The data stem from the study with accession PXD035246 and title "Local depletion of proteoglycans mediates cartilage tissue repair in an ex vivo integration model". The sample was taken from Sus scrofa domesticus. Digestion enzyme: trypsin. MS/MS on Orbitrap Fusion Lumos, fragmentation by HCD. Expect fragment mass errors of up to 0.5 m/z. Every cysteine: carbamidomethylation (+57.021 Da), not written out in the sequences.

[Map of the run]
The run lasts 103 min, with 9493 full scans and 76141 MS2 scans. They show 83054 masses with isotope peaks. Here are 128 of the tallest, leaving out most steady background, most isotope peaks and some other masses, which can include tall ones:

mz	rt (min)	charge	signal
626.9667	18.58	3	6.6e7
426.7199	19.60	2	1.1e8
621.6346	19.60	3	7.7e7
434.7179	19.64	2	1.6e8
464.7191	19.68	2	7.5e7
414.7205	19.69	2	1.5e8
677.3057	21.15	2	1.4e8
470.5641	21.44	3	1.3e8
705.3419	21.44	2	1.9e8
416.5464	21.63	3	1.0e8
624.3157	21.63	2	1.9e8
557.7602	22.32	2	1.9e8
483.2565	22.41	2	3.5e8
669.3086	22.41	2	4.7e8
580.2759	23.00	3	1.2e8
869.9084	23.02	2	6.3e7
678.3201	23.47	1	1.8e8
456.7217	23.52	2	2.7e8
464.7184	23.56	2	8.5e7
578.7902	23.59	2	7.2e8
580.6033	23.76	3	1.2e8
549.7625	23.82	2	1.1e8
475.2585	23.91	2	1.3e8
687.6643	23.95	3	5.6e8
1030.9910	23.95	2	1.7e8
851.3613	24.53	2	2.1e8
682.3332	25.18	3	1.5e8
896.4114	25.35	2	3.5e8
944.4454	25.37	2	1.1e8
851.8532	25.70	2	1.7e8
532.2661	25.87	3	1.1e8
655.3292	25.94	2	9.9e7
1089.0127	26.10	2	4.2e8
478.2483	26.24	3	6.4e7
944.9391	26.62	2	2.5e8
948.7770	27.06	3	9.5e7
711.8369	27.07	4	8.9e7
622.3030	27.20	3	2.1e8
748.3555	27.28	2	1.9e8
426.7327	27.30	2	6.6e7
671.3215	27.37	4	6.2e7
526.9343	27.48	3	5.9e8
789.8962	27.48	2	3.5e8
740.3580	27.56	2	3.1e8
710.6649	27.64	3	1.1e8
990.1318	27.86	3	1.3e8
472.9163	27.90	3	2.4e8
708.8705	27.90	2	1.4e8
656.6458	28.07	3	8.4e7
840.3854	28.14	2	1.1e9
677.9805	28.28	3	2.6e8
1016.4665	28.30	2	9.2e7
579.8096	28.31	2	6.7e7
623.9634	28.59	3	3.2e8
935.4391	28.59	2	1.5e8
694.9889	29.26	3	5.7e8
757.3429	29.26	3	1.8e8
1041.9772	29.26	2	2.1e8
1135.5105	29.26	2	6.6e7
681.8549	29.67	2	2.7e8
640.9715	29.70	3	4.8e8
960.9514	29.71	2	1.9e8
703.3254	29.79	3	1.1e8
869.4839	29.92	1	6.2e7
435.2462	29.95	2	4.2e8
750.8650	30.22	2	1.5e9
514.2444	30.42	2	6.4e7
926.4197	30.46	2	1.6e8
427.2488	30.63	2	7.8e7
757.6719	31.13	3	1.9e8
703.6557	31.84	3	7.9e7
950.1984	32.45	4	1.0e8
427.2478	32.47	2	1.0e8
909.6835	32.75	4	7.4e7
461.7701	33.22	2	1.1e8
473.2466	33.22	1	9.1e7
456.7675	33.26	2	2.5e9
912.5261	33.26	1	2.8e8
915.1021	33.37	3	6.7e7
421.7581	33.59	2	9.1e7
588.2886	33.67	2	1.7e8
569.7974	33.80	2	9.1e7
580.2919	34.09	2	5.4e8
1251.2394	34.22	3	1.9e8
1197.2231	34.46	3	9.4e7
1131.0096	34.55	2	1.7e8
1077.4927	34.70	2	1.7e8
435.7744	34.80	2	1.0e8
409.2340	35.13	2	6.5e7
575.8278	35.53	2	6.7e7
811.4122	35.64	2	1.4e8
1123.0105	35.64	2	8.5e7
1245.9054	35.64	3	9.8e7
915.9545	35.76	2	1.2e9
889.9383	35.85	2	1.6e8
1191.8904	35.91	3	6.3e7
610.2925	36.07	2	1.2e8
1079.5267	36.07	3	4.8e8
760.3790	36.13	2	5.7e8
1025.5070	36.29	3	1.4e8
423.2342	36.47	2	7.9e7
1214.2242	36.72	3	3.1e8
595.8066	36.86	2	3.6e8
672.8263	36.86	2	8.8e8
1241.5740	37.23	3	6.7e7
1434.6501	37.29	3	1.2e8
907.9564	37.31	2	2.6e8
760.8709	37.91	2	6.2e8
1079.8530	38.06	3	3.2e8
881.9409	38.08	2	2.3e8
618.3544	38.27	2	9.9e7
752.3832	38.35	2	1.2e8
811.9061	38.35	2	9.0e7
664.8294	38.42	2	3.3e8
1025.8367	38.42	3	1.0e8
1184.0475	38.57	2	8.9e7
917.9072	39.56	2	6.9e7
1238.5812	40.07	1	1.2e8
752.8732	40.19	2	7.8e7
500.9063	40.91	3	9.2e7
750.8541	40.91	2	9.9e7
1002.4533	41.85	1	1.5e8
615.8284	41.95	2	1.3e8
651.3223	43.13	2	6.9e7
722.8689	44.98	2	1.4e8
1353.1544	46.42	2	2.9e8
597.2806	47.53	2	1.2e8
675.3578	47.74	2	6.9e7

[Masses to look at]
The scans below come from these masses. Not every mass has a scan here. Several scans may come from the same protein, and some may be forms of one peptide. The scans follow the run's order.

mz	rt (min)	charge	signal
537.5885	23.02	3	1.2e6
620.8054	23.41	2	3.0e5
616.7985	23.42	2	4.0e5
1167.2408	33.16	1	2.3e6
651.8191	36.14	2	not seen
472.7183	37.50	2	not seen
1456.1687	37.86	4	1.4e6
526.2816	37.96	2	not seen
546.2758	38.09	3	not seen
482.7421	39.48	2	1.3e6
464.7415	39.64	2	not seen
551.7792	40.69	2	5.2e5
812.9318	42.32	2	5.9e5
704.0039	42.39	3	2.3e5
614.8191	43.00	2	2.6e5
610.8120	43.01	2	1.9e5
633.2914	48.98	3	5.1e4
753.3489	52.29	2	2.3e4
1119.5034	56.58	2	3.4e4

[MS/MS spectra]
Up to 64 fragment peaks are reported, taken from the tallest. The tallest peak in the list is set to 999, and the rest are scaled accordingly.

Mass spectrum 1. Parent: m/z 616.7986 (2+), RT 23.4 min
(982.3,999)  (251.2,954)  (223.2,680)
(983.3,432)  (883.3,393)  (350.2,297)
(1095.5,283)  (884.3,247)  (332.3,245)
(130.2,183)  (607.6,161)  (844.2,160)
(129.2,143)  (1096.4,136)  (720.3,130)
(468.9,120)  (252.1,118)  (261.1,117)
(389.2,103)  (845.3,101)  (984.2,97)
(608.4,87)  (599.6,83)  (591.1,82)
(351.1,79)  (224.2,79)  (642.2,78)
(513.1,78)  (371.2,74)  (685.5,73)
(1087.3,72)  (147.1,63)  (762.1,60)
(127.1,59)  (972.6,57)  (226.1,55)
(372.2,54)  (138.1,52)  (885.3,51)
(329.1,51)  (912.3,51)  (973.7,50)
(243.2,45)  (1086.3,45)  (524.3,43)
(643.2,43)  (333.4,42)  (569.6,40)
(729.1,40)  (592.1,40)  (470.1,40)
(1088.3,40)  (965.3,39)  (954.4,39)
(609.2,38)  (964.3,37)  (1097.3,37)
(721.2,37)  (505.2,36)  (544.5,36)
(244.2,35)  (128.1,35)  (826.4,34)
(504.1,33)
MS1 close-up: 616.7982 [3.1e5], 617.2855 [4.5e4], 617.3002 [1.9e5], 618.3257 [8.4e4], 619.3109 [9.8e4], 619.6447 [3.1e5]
Identified fragments:
147.1  y1
261.1  y2
389.2  y3
504.1  y4
591.1  y5
720.3  y6
883.3  y7
982.3  y8
1095.5  y9
251.2  b2
350.2  b3
513.1  b4
642.2  b5
729.1  b6
844.2  b7
972.6  b8
1086.3  b9
129.2  y1-H2O
130.2  y1-NH3
243.2  y2-H2O
371.2  y3-H2O
964.3  y8-H2O
965.3  y8-NH3
332.3  b3-H2O
826.4  b7-H2O
954.4  b8-H2O
223.2  a2
607.6  precursor-H2O^2
351.1  b3 iso1
592.1  y5 iso1
643.2  b5 iso1
721.2  y6 iso1
845.3  b7 iso1
884.3  y7 iso1
983.3  y8 iso1
1096.4  y9 iso1
ID: HLVYESDQNK
Est. probability: 99%
Source protein: Calumenin (CALU, A0A8D1ZIL3)

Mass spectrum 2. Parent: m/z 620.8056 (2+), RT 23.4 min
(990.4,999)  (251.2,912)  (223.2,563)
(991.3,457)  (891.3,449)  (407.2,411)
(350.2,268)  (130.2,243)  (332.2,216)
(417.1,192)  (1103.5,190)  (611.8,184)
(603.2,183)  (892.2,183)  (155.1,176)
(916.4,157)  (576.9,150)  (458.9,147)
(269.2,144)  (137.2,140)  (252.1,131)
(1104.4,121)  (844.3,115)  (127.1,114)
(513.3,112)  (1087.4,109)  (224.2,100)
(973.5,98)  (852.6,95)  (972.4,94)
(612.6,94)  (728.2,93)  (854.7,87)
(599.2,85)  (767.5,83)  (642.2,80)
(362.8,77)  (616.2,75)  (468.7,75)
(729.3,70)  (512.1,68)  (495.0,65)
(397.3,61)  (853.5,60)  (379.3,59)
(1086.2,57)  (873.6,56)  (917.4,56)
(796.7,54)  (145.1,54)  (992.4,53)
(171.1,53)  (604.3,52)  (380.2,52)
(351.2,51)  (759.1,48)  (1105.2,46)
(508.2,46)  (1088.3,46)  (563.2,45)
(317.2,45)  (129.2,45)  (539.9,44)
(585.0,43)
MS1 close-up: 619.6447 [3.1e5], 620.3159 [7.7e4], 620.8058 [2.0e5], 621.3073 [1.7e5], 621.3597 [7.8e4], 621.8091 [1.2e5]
Compared with scan 1, the neutral mass is about 8.01 Da heavier. The peaks in common include that scan's b2, b3, b4, b5, b7 and b8. Shifted by that mass: scan 1's y1 to 155.1, y2 to 269.2, y3 to 397.3, y4 to 512.1, y5 to 599.2.
Identified fragments:
155.1  y1
269.2  y2
397.3  y3
512.1  y4
599.2  y5
728.2  y6
891.3  y7
990.4  y8
1103.5  y9
251.2  b2
350.2  b3
513.3  b4
642.2  b5
844.3  b7
972.4  b8
137.2  y1-H2O
379.3  y3-H2O
973.5  y8-NH3
332.2  b3-H2O
223.2  a2
611.8  precursor-H2O^2
351.2  b3 iso1
892.2  y7 iso1
991.3  y8 iso1
1104.4  y9 iso1
ID: HLVYESDQNK(+8)
Est. probability: 99%
Source protein: Calumenin (CALU, A0A8D1ZIL3)

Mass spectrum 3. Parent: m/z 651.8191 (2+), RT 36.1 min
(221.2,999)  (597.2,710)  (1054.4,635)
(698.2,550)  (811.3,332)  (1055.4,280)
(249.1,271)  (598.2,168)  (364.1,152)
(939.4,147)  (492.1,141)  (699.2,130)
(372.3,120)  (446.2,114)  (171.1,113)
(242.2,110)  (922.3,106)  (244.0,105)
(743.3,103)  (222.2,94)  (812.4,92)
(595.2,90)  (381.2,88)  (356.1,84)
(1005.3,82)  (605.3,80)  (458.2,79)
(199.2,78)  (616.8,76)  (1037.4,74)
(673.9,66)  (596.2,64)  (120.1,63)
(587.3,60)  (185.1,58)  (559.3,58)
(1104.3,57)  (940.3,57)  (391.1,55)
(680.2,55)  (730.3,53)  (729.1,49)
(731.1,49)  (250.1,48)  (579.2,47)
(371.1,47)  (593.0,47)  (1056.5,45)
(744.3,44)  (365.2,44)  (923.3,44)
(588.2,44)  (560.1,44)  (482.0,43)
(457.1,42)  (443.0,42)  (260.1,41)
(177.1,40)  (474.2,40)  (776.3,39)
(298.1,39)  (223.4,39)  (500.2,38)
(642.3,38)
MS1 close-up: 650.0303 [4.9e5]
Identified fragments:
242.2  y2
371.1  y3
500.2  y4
597.2  y5
698.2  y6
811.3  y7
939.4  y8
1054.4  y9
249.1  b2
364.1  b3
492.1  b4
605.3  b5
579.2  y5-H2O
680.2  y6-H2O
922.3  y8-NH3
1037.4  y9-NH3
474.2  b4-H2O
587.3  b5-H2O
221.2  a2
120.1  immonium F
365.2  b3 iso1
598.2  y5 iso1
699.2  y6 iso1
812.4  y7 iso1
923.3  y8-NH3 iso1
940.3  y8 iso1
1055.4  y9 iso1
ID: TFDQLTPEESK(+8)
Est. probability: 99%
Source protein: Calumenin (CALU, A0A8D1ZIL3)

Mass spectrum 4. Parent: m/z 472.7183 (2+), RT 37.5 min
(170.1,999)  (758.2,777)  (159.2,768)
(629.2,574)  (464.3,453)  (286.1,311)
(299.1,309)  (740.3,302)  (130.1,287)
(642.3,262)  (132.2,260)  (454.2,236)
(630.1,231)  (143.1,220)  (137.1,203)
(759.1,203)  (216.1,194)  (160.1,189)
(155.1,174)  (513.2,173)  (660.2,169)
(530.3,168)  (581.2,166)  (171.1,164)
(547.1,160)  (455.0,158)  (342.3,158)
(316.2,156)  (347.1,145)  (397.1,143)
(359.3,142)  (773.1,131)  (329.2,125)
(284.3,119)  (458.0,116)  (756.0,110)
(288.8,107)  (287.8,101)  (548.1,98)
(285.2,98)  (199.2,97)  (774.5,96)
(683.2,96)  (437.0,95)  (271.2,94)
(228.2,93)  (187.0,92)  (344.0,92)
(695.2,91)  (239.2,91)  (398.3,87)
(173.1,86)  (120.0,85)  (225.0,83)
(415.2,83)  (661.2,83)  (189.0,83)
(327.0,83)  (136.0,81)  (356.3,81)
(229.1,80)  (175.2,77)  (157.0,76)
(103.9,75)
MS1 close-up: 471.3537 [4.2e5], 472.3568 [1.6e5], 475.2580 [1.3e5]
Identified fragments:
155.1  y1
286.1  y2
629.2  y5
758.2  y6
316.2  b2
137.1  y1-H2O
397.1  b3-H2O or y3-H2O
415.2  y3 or b3
530.3  y4 or b4
103.9  immonium M
630.1  y5 iso1
759.1  y6 iso1
ID: WEVDEMK(+8)
Est. probability: 99%
Source protein: Calnexin (CANX, A0A8D1CNX4)

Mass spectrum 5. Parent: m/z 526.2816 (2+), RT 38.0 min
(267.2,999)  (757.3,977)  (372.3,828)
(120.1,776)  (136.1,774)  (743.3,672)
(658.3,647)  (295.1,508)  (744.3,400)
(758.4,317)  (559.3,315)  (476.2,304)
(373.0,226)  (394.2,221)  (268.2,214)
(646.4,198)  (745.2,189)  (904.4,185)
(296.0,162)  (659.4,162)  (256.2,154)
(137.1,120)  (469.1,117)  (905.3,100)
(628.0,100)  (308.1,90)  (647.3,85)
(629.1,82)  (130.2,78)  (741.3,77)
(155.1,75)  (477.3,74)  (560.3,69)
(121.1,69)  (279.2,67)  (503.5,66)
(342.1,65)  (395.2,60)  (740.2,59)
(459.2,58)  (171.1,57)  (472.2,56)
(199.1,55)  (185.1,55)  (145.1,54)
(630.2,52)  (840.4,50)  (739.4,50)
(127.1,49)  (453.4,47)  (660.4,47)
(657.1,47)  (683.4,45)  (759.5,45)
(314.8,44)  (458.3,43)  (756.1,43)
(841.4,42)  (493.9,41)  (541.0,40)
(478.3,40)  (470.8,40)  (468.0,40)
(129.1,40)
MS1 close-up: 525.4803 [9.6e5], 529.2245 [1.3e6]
Identified fragments:
155.1  y1
256.2  y2
472.2  y4
559.3  y5
658.3  y6
757.3  y7
904.4  y8
295.1  b2
394.2  b3
739.4  y7-H2O
267.2  a2
395.2  b3 iso1
560.3  y5 iso1
659.4  y6 iso1
758.4  y7 iso1
905.3  y8 iso1
ID: FFVVSSETK(+8)
Est. probability: 99%
Source protein: Basigin (BSG, A0A0B8RT65)

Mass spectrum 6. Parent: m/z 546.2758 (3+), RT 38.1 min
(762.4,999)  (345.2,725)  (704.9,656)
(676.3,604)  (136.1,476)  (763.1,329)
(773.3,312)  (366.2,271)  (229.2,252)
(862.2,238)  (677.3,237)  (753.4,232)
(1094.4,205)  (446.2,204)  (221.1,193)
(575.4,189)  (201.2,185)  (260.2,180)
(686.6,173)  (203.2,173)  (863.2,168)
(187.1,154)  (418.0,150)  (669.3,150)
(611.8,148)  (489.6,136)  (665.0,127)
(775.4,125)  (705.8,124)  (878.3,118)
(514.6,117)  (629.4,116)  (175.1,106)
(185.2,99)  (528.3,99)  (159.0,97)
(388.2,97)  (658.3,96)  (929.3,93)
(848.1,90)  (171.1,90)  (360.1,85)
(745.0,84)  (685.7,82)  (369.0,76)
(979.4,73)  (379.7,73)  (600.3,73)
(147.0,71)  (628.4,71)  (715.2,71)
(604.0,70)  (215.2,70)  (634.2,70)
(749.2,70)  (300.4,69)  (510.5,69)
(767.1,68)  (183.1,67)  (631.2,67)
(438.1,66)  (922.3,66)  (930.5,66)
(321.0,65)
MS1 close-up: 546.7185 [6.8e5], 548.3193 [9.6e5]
Identified fragments:
147.0  y1
260.2  y2
446.2  y4
575.4  y5
676.3  y6
775.4  y7
388.2  y7^2
922.3  y8
979.4  y9
1094.4  y10
611.8  y11^2
669.3  y12^2
704.9  y13^2
762.4  y14^2
229.2  b2
300.4  b3
658.3  b6
715.2  b7
862.2  b8
753.4  y14-H2O^2
201.2  a2
677.3  y6 iso1
863.2  b8 iso1
ID: IDADKDGFVTEGELK
Est. probability: 99%
Source protein: Calumenin (CALU, A0A8D1ZIL3)

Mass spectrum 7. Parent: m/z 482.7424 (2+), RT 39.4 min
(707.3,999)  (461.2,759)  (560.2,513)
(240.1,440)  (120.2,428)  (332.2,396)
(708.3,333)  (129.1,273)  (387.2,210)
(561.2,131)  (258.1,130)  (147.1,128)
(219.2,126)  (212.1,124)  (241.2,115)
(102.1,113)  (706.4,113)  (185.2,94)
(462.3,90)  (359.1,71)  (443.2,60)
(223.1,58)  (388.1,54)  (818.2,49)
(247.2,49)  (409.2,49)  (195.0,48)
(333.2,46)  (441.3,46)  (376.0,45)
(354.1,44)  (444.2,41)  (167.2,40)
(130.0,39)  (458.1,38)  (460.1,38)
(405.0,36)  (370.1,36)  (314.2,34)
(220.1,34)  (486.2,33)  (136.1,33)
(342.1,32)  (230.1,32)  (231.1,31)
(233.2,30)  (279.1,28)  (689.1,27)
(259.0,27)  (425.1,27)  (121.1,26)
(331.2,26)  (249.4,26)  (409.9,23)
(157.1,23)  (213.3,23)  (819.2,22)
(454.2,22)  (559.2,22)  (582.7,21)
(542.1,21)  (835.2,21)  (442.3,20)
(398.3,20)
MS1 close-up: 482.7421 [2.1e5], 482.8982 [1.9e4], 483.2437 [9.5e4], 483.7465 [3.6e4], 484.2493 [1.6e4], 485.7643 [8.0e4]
Identified fragments:
185.2  y1
332.2  y2
461.2  y3
560.2  y4
707.3  y5
354.1  y5^2
258.1  b2
314.2  y2-H2O
443.2  y3-H2O
240.1  b2-H2O
387.2  b3-H2O
486.2  b4-H2O
102.1  a1
230.1  a2
120.2  immonium F
462.3  y3 iso1
561.2  y4 iso1
708.3  y5 iso1
ID: EQFVEFR(+10)
Est. probability: 99%
Source protein: Calumenin (CALU, A0A8D1ZIL3)

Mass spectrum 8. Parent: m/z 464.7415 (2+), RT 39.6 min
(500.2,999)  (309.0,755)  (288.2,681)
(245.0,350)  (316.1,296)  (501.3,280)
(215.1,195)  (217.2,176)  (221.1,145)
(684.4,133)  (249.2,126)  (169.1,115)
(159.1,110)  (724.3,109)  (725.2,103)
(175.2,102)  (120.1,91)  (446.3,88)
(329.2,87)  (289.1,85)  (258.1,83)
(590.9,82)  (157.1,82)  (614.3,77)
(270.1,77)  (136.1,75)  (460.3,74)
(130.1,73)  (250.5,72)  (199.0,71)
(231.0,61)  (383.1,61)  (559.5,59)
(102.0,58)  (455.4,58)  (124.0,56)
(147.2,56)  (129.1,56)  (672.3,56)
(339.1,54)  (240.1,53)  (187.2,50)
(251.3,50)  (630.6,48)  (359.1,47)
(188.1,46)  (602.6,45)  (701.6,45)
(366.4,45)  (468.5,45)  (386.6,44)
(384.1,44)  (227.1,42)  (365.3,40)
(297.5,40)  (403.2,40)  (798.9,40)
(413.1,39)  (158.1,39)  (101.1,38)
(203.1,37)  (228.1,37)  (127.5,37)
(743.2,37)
Identified fragments:
175.2  y1
288.2  y2
403.2  y3
500.2  y4
684.4  y6
245.0  b2
316.1  b3
157.1  y1-H2O
227.1  b2-H2O
102.0  a1
501.3  y4 iso1
ID: EDALPDLR
Est. probability: 99%
Source protein: Basigin (BSG, A0A0B8RT65)

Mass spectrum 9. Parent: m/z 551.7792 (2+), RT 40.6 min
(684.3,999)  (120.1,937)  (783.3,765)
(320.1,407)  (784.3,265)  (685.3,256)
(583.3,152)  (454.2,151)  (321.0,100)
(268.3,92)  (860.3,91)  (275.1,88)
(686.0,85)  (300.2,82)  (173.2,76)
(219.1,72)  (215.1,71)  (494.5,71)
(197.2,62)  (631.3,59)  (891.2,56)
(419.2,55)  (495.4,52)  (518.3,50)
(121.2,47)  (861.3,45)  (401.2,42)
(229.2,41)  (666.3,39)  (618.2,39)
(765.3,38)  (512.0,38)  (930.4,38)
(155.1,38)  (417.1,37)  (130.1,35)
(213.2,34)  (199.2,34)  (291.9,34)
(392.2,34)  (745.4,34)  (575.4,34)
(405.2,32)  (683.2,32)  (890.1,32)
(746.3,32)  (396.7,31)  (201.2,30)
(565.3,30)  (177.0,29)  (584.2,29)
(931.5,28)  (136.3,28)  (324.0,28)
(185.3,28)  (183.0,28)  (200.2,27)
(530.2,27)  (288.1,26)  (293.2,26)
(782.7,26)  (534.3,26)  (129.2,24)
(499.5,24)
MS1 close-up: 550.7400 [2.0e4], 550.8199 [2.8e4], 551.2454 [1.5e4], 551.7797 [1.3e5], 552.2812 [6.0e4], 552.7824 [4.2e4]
Identified fragments:
268.3  y2
454.2  y4
583.3  y5
684.3  y6
783.3  y7
173.2  b2
320.1  b3
419.2  b4
565.3  y5-H2O
666.3  y6-H2O
765.3  y7-H2O
401.2  b4-H2O
631.3  b6-H2O
120.1  immonium F
584.2  y5 iso1
685.3  y6 iso1
784.3  y7 iso1
ID: DGFVTEGELK(+8)
Est. probability: 99%
Source protein: Calumenin (CALU, A0A8D1ZIL3)

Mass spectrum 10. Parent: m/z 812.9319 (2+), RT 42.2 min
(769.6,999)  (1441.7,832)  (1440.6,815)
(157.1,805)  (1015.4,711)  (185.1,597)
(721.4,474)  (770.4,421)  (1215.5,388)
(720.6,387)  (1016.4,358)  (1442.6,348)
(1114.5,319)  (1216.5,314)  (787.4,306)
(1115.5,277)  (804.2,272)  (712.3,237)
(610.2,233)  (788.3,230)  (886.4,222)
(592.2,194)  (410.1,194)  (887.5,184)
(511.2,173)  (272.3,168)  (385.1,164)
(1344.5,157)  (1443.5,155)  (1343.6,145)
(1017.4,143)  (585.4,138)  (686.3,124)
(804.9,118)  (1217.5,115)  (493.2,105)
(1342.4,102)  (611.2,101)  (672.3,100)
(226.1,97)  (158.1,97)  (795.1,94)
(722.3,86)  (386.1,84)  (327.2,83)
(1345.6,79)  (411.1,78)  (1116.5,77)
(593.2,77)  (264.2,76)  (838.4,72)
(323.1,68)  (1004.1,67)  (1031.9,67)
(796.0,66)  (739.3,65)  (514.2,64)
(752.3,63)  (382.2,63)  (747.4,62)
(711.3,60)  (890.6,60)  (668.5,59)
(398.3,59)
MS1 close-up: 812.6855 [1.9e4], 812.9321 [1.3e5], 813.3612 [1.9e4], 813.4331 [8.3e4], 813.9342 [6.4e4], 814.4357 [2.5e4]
Identified fragments:
385.1  y3
514.2  y4
585.4  y5
686.3  y6
787.4  y7
886.4  y8
1015.4  y9
1114.5  y10
1215.5  y11
1343.6  y12
672.3  y12^2
1440.6  y13
769.6  y14^2
185.1  b2
410.1  b4
511.2  b5
610.2  b6
739.3  b7
838.4  b8
264.2  b3-H2O
493.2  b5-H2O
592.2  b6-H2O
157.1  a2
382.2  a4
711.3  a7
804.2  precursor-H2O^2
611.2  b6 iso1
1016.4  y9 iso1
1115.5  y10 iso1
1216.5  y11 iso1
1441.7  y13 iso1
ID: SPPQTVEVTTAELPR
Est. probability: 99%
Source protein: Tenascin (TNC, A0A8D1R899)

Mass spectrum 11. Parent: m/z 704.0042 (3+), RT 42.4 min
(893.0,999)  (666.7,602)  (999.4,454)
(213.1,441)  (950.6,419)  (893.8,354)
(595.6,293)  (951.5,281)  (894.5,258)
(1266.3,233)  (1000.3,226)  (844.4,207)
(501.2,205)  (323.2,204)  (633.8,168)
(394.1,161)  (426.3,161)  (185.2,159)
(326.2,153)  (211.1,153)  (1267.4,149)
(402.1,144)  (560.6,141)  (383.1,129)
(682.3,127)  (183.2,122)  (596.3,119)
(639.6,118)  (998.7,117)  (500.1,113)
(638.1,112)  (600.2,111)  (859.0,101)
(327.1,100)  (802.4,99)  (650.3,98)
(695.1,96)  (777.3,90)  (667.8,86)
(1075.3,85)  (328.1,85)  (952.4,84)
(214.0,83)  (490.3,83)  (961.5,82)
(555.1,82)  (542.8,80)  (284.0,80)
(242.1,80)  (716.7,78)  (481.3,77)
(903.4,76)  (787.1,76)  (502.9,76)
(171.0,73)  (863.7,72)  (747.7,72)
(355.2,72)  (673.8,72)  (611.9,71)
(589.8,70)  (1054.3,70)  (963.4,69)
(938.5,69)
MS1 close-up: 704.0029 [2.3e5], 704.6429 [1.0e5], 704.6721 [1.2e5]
Identified fragments:
323.2  y3
394.1  y4
1054.3  y9
633.8  y11^2
501.2  y13^3
787.1  y14^2
893.0  y16^2
595.6  y16^3
950.6  y17^2
999.4  y18^2
666.7  y18^3
211.1  b2
326.2  b3
859.0  b15^2
894.5  b16^2
844.4  b8 or y15^2
ID: IPDPDAVK(+8)PDDWDEDAPAK(+8)
Est. probability: 99%
Source protein: Calnexin (CANX, A0A8D1CNX4)

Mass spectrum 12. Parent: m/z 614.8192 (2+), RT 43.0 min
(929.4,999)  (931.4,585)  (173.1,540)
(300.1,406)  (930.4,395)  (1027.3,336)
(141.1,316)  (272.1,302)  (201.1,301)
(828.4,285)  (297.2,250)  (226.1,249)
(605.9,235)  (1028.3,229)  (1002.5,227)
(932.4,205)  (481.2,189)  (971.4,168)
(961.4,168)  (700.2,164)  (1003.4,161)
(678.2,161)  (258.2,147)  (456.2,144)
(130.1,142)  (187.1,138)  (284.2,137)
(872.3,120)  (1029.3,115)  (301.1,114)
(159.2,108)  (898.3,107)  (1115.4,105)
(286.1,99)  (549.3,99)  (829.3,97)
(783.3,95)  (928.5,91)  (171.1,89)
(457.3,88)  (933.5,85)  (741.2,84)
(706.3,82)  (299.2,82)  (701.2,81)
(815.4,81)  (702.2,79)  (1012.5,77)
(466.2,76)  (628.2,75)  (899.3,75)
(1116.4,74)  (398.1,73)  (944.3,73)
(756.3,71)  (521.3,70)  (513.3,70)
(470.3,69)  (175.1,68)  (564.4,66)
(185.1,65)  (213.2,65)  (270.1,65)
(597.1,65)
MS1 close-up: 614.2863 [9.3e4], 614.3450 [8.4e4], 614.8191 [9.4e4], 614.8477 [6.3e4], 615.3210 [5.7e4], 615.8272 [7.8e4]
Identified fragments:
299.2  y3
398.1  y4
513.3  y5
628.2  y6
741.2  y7
828.4  y8
929.4  y9
1115.4  y10
300.1  b2
470.3  b4-H2O
272.1  a2
605.9  precursor-H2O^2
159.2  immonium W
829.3  y8 iso1
1116.4  y10 iso1
ID: IWTSIDDVGSK(+8)
Est. probability: 99%
Source protein: Basigin (BSG, A0A0B8RT65)

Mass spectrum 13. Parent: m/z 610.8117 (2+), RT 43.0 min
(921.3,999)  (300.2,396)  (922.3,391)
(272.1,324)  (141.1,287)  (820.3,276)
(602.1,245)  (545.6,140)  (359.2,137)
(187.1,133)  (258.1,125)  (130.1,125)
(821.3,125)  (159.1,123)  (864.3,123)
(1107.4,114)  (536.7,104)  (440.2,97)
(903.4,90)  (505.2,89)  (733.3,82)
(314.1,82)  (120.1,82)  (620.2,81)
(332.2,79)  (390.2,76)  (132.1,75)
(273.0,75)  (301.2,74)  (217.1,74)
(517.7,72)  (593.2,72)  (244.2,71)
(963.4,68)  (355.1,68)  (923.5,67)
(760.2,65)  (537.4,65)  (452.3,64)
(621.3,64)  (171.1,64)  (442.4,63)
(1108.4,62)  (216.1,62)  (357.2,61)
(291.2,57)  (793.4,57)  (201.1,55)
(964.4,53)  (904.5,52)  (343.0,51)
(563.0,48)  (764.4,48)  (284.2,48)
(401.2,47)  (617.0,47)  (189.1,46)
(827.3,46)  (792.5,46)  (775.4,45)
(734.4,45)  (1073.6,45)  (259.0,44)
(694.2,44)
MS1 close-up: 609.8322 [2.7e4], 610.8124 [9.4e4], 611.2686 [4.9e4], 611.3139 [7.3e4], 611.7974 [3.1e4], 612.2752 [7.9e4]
Relative to scan 12, the neutral mass is about 8.02 Da lighter. The peaks in common include that scan's b2. Moved by the same mass: scan 12's y3 to 291.2, y4 to 390.2, y5 to 505.2, y6 to 620.2, y7 to 733.3.
Identified fragments:
291.2  y3
390.2  y4
505.2  y5
620.2  y6
733.3  y7
820.3  y8
921.3  y9
1107.4  y10
300.2  b2
401.2  b3
130.1  y1-NH3
216.1  y2-H2O
217.1  y2-NH3
903.4  y9-H2O
272.1  a2
159.1  immonium W
734.4  y7 iso1
821.3  y8 iso1
904.5  y9-H2O iso1
922.3  y9 iso1
1108.4  y10 iso1
ID: IWTSIDDVGSK
Est. probability: 99%
Source protein: Basigin (BSG, A0A0B8RT65)

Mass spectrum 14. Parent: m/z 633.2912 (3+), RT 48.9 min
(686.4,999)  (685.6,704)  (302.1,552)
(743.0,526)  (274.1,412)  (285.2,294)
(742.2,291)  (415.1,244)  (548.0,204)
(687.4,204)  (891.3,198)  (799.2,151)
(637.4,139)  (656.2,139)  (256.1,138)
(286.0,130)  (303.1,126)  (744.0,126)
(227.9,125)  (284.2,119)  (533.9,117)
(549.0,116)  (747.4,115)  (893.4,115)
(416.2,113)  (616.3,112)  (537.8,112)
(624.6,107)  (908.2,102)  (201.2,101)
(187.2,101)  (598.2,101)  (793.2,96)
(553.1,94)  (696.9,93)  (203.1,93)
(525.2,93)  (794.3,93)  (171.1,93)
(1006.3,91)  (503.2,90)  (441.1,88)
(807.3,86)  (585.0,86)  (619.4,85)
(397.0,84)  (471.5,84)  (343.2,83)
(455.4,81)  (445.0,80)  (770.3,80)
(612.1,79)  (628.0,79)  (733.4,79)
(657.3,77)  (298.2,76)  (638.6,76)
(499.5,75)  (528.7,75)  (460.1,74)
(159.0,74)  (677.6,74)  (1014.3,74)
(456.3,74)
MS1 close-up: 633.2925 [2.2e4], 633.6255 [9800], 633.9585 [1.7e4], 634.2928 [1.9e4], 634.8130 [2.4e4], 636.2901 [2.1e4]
Identified fragments:
256.1  y2
656.2  y6
793.2  y7
908.2  y8
637.4  y11^2
685.6  y12^2
742.2  y13^2
302.1  b2
415.1  b3
553.1  b9^2
733.4  y13-H2O^2
274.1  a2
585.0  y5 or y10-H2O^2
799.2  y14^2 or a7
159.0  immonium W
ID: DWILPSDYDHAEAEAR(+10)
Est. probability: 99%
Source protein: Calumenin (CALU, A0A8D1ZIL3)

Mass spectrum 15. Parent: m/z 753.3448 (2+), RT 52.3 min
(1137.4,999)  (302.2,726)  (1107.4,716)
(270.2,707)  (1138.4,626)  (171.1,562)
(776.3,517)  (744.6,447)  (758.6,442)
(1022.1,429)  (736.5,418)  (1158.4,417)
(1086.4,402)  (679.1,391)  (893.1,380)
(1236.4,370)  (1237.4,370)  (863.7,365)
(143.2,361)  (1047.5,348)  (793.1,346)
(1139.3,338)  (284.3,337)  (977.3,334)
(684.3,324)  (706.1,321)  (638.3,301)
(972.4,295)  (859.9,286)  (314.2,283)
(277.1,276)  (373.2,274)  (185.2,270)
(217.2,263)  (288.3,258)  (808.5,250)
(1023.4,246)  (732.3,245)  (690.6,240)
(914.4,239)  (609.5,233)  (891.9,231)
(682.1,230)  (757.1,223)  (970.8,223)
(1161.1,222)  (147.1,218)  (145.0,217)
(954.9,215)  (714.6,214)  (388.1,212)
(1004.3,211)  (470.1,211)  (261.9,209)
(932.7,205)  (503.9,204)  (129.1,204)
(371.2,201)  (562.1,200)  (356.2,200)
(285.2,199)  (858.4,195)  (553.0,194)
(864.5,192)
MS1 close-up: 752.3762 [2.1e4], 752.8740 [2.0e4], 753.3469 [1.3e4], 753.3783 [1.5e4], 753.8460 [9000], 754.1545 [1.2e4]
Identified fragments:
314.2  y2
776.3  y6
1022.1  y8
1137.4  y9
1236.4  y10
171.1  b2
270.2  b3
1004.3  y8-H2O
143.2  a2
744.6  precursor-H2O^2
1138.4  y9 iso1
ID: GLVVDMDGFEEER(+10)
Est. probability: 99%
Source protein: Alanine--tRNA ligase (AARS, A0A4X1ST55)

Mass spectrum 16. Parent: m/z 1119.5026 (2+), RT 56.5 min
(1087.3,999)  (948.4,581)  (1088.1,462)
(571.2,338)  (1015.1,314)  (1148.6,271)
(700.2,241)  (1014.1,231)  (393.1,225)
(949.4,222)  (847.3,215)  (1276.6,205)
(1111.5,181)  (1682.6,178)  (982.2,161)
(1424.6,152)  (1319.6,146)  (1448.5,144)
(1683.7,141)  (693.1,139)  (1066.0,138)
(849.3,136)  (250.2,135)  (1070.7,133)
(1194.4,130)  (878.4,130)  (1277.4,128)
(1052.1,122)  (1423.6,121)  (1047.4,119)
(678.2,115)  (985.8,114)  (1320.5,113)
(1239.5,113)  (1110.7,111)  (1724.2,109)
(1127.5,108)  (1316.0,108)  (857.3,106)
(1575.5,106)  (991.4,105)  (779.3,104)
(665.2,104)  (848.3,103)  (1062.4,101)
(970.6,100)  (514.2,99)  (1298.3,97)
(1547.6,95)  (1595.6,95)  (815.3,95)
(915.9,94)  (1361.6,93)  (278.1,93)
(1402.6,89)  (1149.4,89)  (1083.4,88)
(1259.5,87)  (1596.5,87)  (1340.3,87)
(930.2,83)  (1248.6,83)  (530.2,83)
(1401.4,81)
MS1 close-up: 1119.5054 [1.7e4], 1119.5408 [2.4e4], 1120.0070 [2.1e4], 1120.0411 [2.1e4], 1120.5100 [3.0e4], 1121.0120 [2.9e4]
Identified fragments:
514.2  y4
571.2  y5
847.3  y7
948.4  y8
1047.4  y9
1148.6  y10
1276.6  y11
1423.6  y12
1595.6  y14
1682.6  y15
278.1  b2
393.1  b3
815.3  b7
250.2  a2
700.2  b6 or y6
1062.4  y18^2 or a9
1110.7  precursor-H2O^2
848.3  y7 iso1
949.4  y8 iso1
1149.4  y10 iso1
1277.4  y11 iso1
1596.5  y14 iso1
1683.7  y15 iso1
ID: NYDYSGDFQTVTFEGPEIR
Est. probability: 99%
Source protein: Collagen alpha-1(XIV) chain (A0A480LFD9)

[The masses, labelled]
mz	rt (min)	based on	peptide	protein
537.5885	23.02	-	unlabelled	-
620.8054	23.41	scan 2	HLVYESDQNK(+8)	CALU
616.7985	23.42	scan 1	HLVYESDQNK	CALU
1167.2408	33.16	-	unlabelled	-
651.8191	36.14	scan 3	TFDQLTPEESK(+8)	CALU
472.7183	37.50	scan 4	WEVDEMK(+8)	CANX
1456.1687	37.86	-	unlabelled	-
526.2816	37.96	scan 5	FFVVSSETK(+8)	BSG
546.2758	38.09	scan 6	IDADKDGFVTEGELK	CALU
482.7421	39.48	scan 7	EQFVEFR(+10)	CALU
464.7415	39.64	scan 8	EDALPDLR	BSG
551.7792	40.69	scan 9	DGFVTEGELK(+8)	CALU
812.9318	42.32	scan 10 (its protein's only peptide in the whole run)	SPPQTVEVTTAELPR	TNC (rests on one peptide)
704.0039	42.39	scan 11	IPDPDAVK(+8)PDDWDEDAPAK(+8)	CANX
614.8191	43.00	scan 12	IWTSIDDVGSK(+8)	BSG
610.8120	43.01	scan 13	IWTSIDDVGSK	BSG
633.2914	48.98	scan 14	DWILPSDYDHAEAEAR(+10)	CALU
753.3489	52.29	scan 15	GLVVDMDGFEEER(+10)	AARS
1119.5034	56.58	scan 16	NYDYSGDFQTVTFEGPEIR	Collagen alpha-1(XIV) chain (A0A480LFD9)

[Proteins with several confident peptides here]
- Scans 1, 2, 3, 6, 7, 9 and 14: 6 peptides of Calumenin (CALU, A0A8D1ZIL3). These scans cover residues 60-70, 141-155, 296-302 and 317-342 of its 376 residues.
- Scans 4 and 11: 2 peptides of Calnexin (CANX, A0A8D1CNX4). These scans cover residues 105-111 and 294-312 of its 615 residues.
- Scans 5, 8, 12 and 13: 3 peptides of Basigin (BSG, A0A0B8RT65). These scans cover residues 26-36, 64-71 and 158-166 of its 269 residues.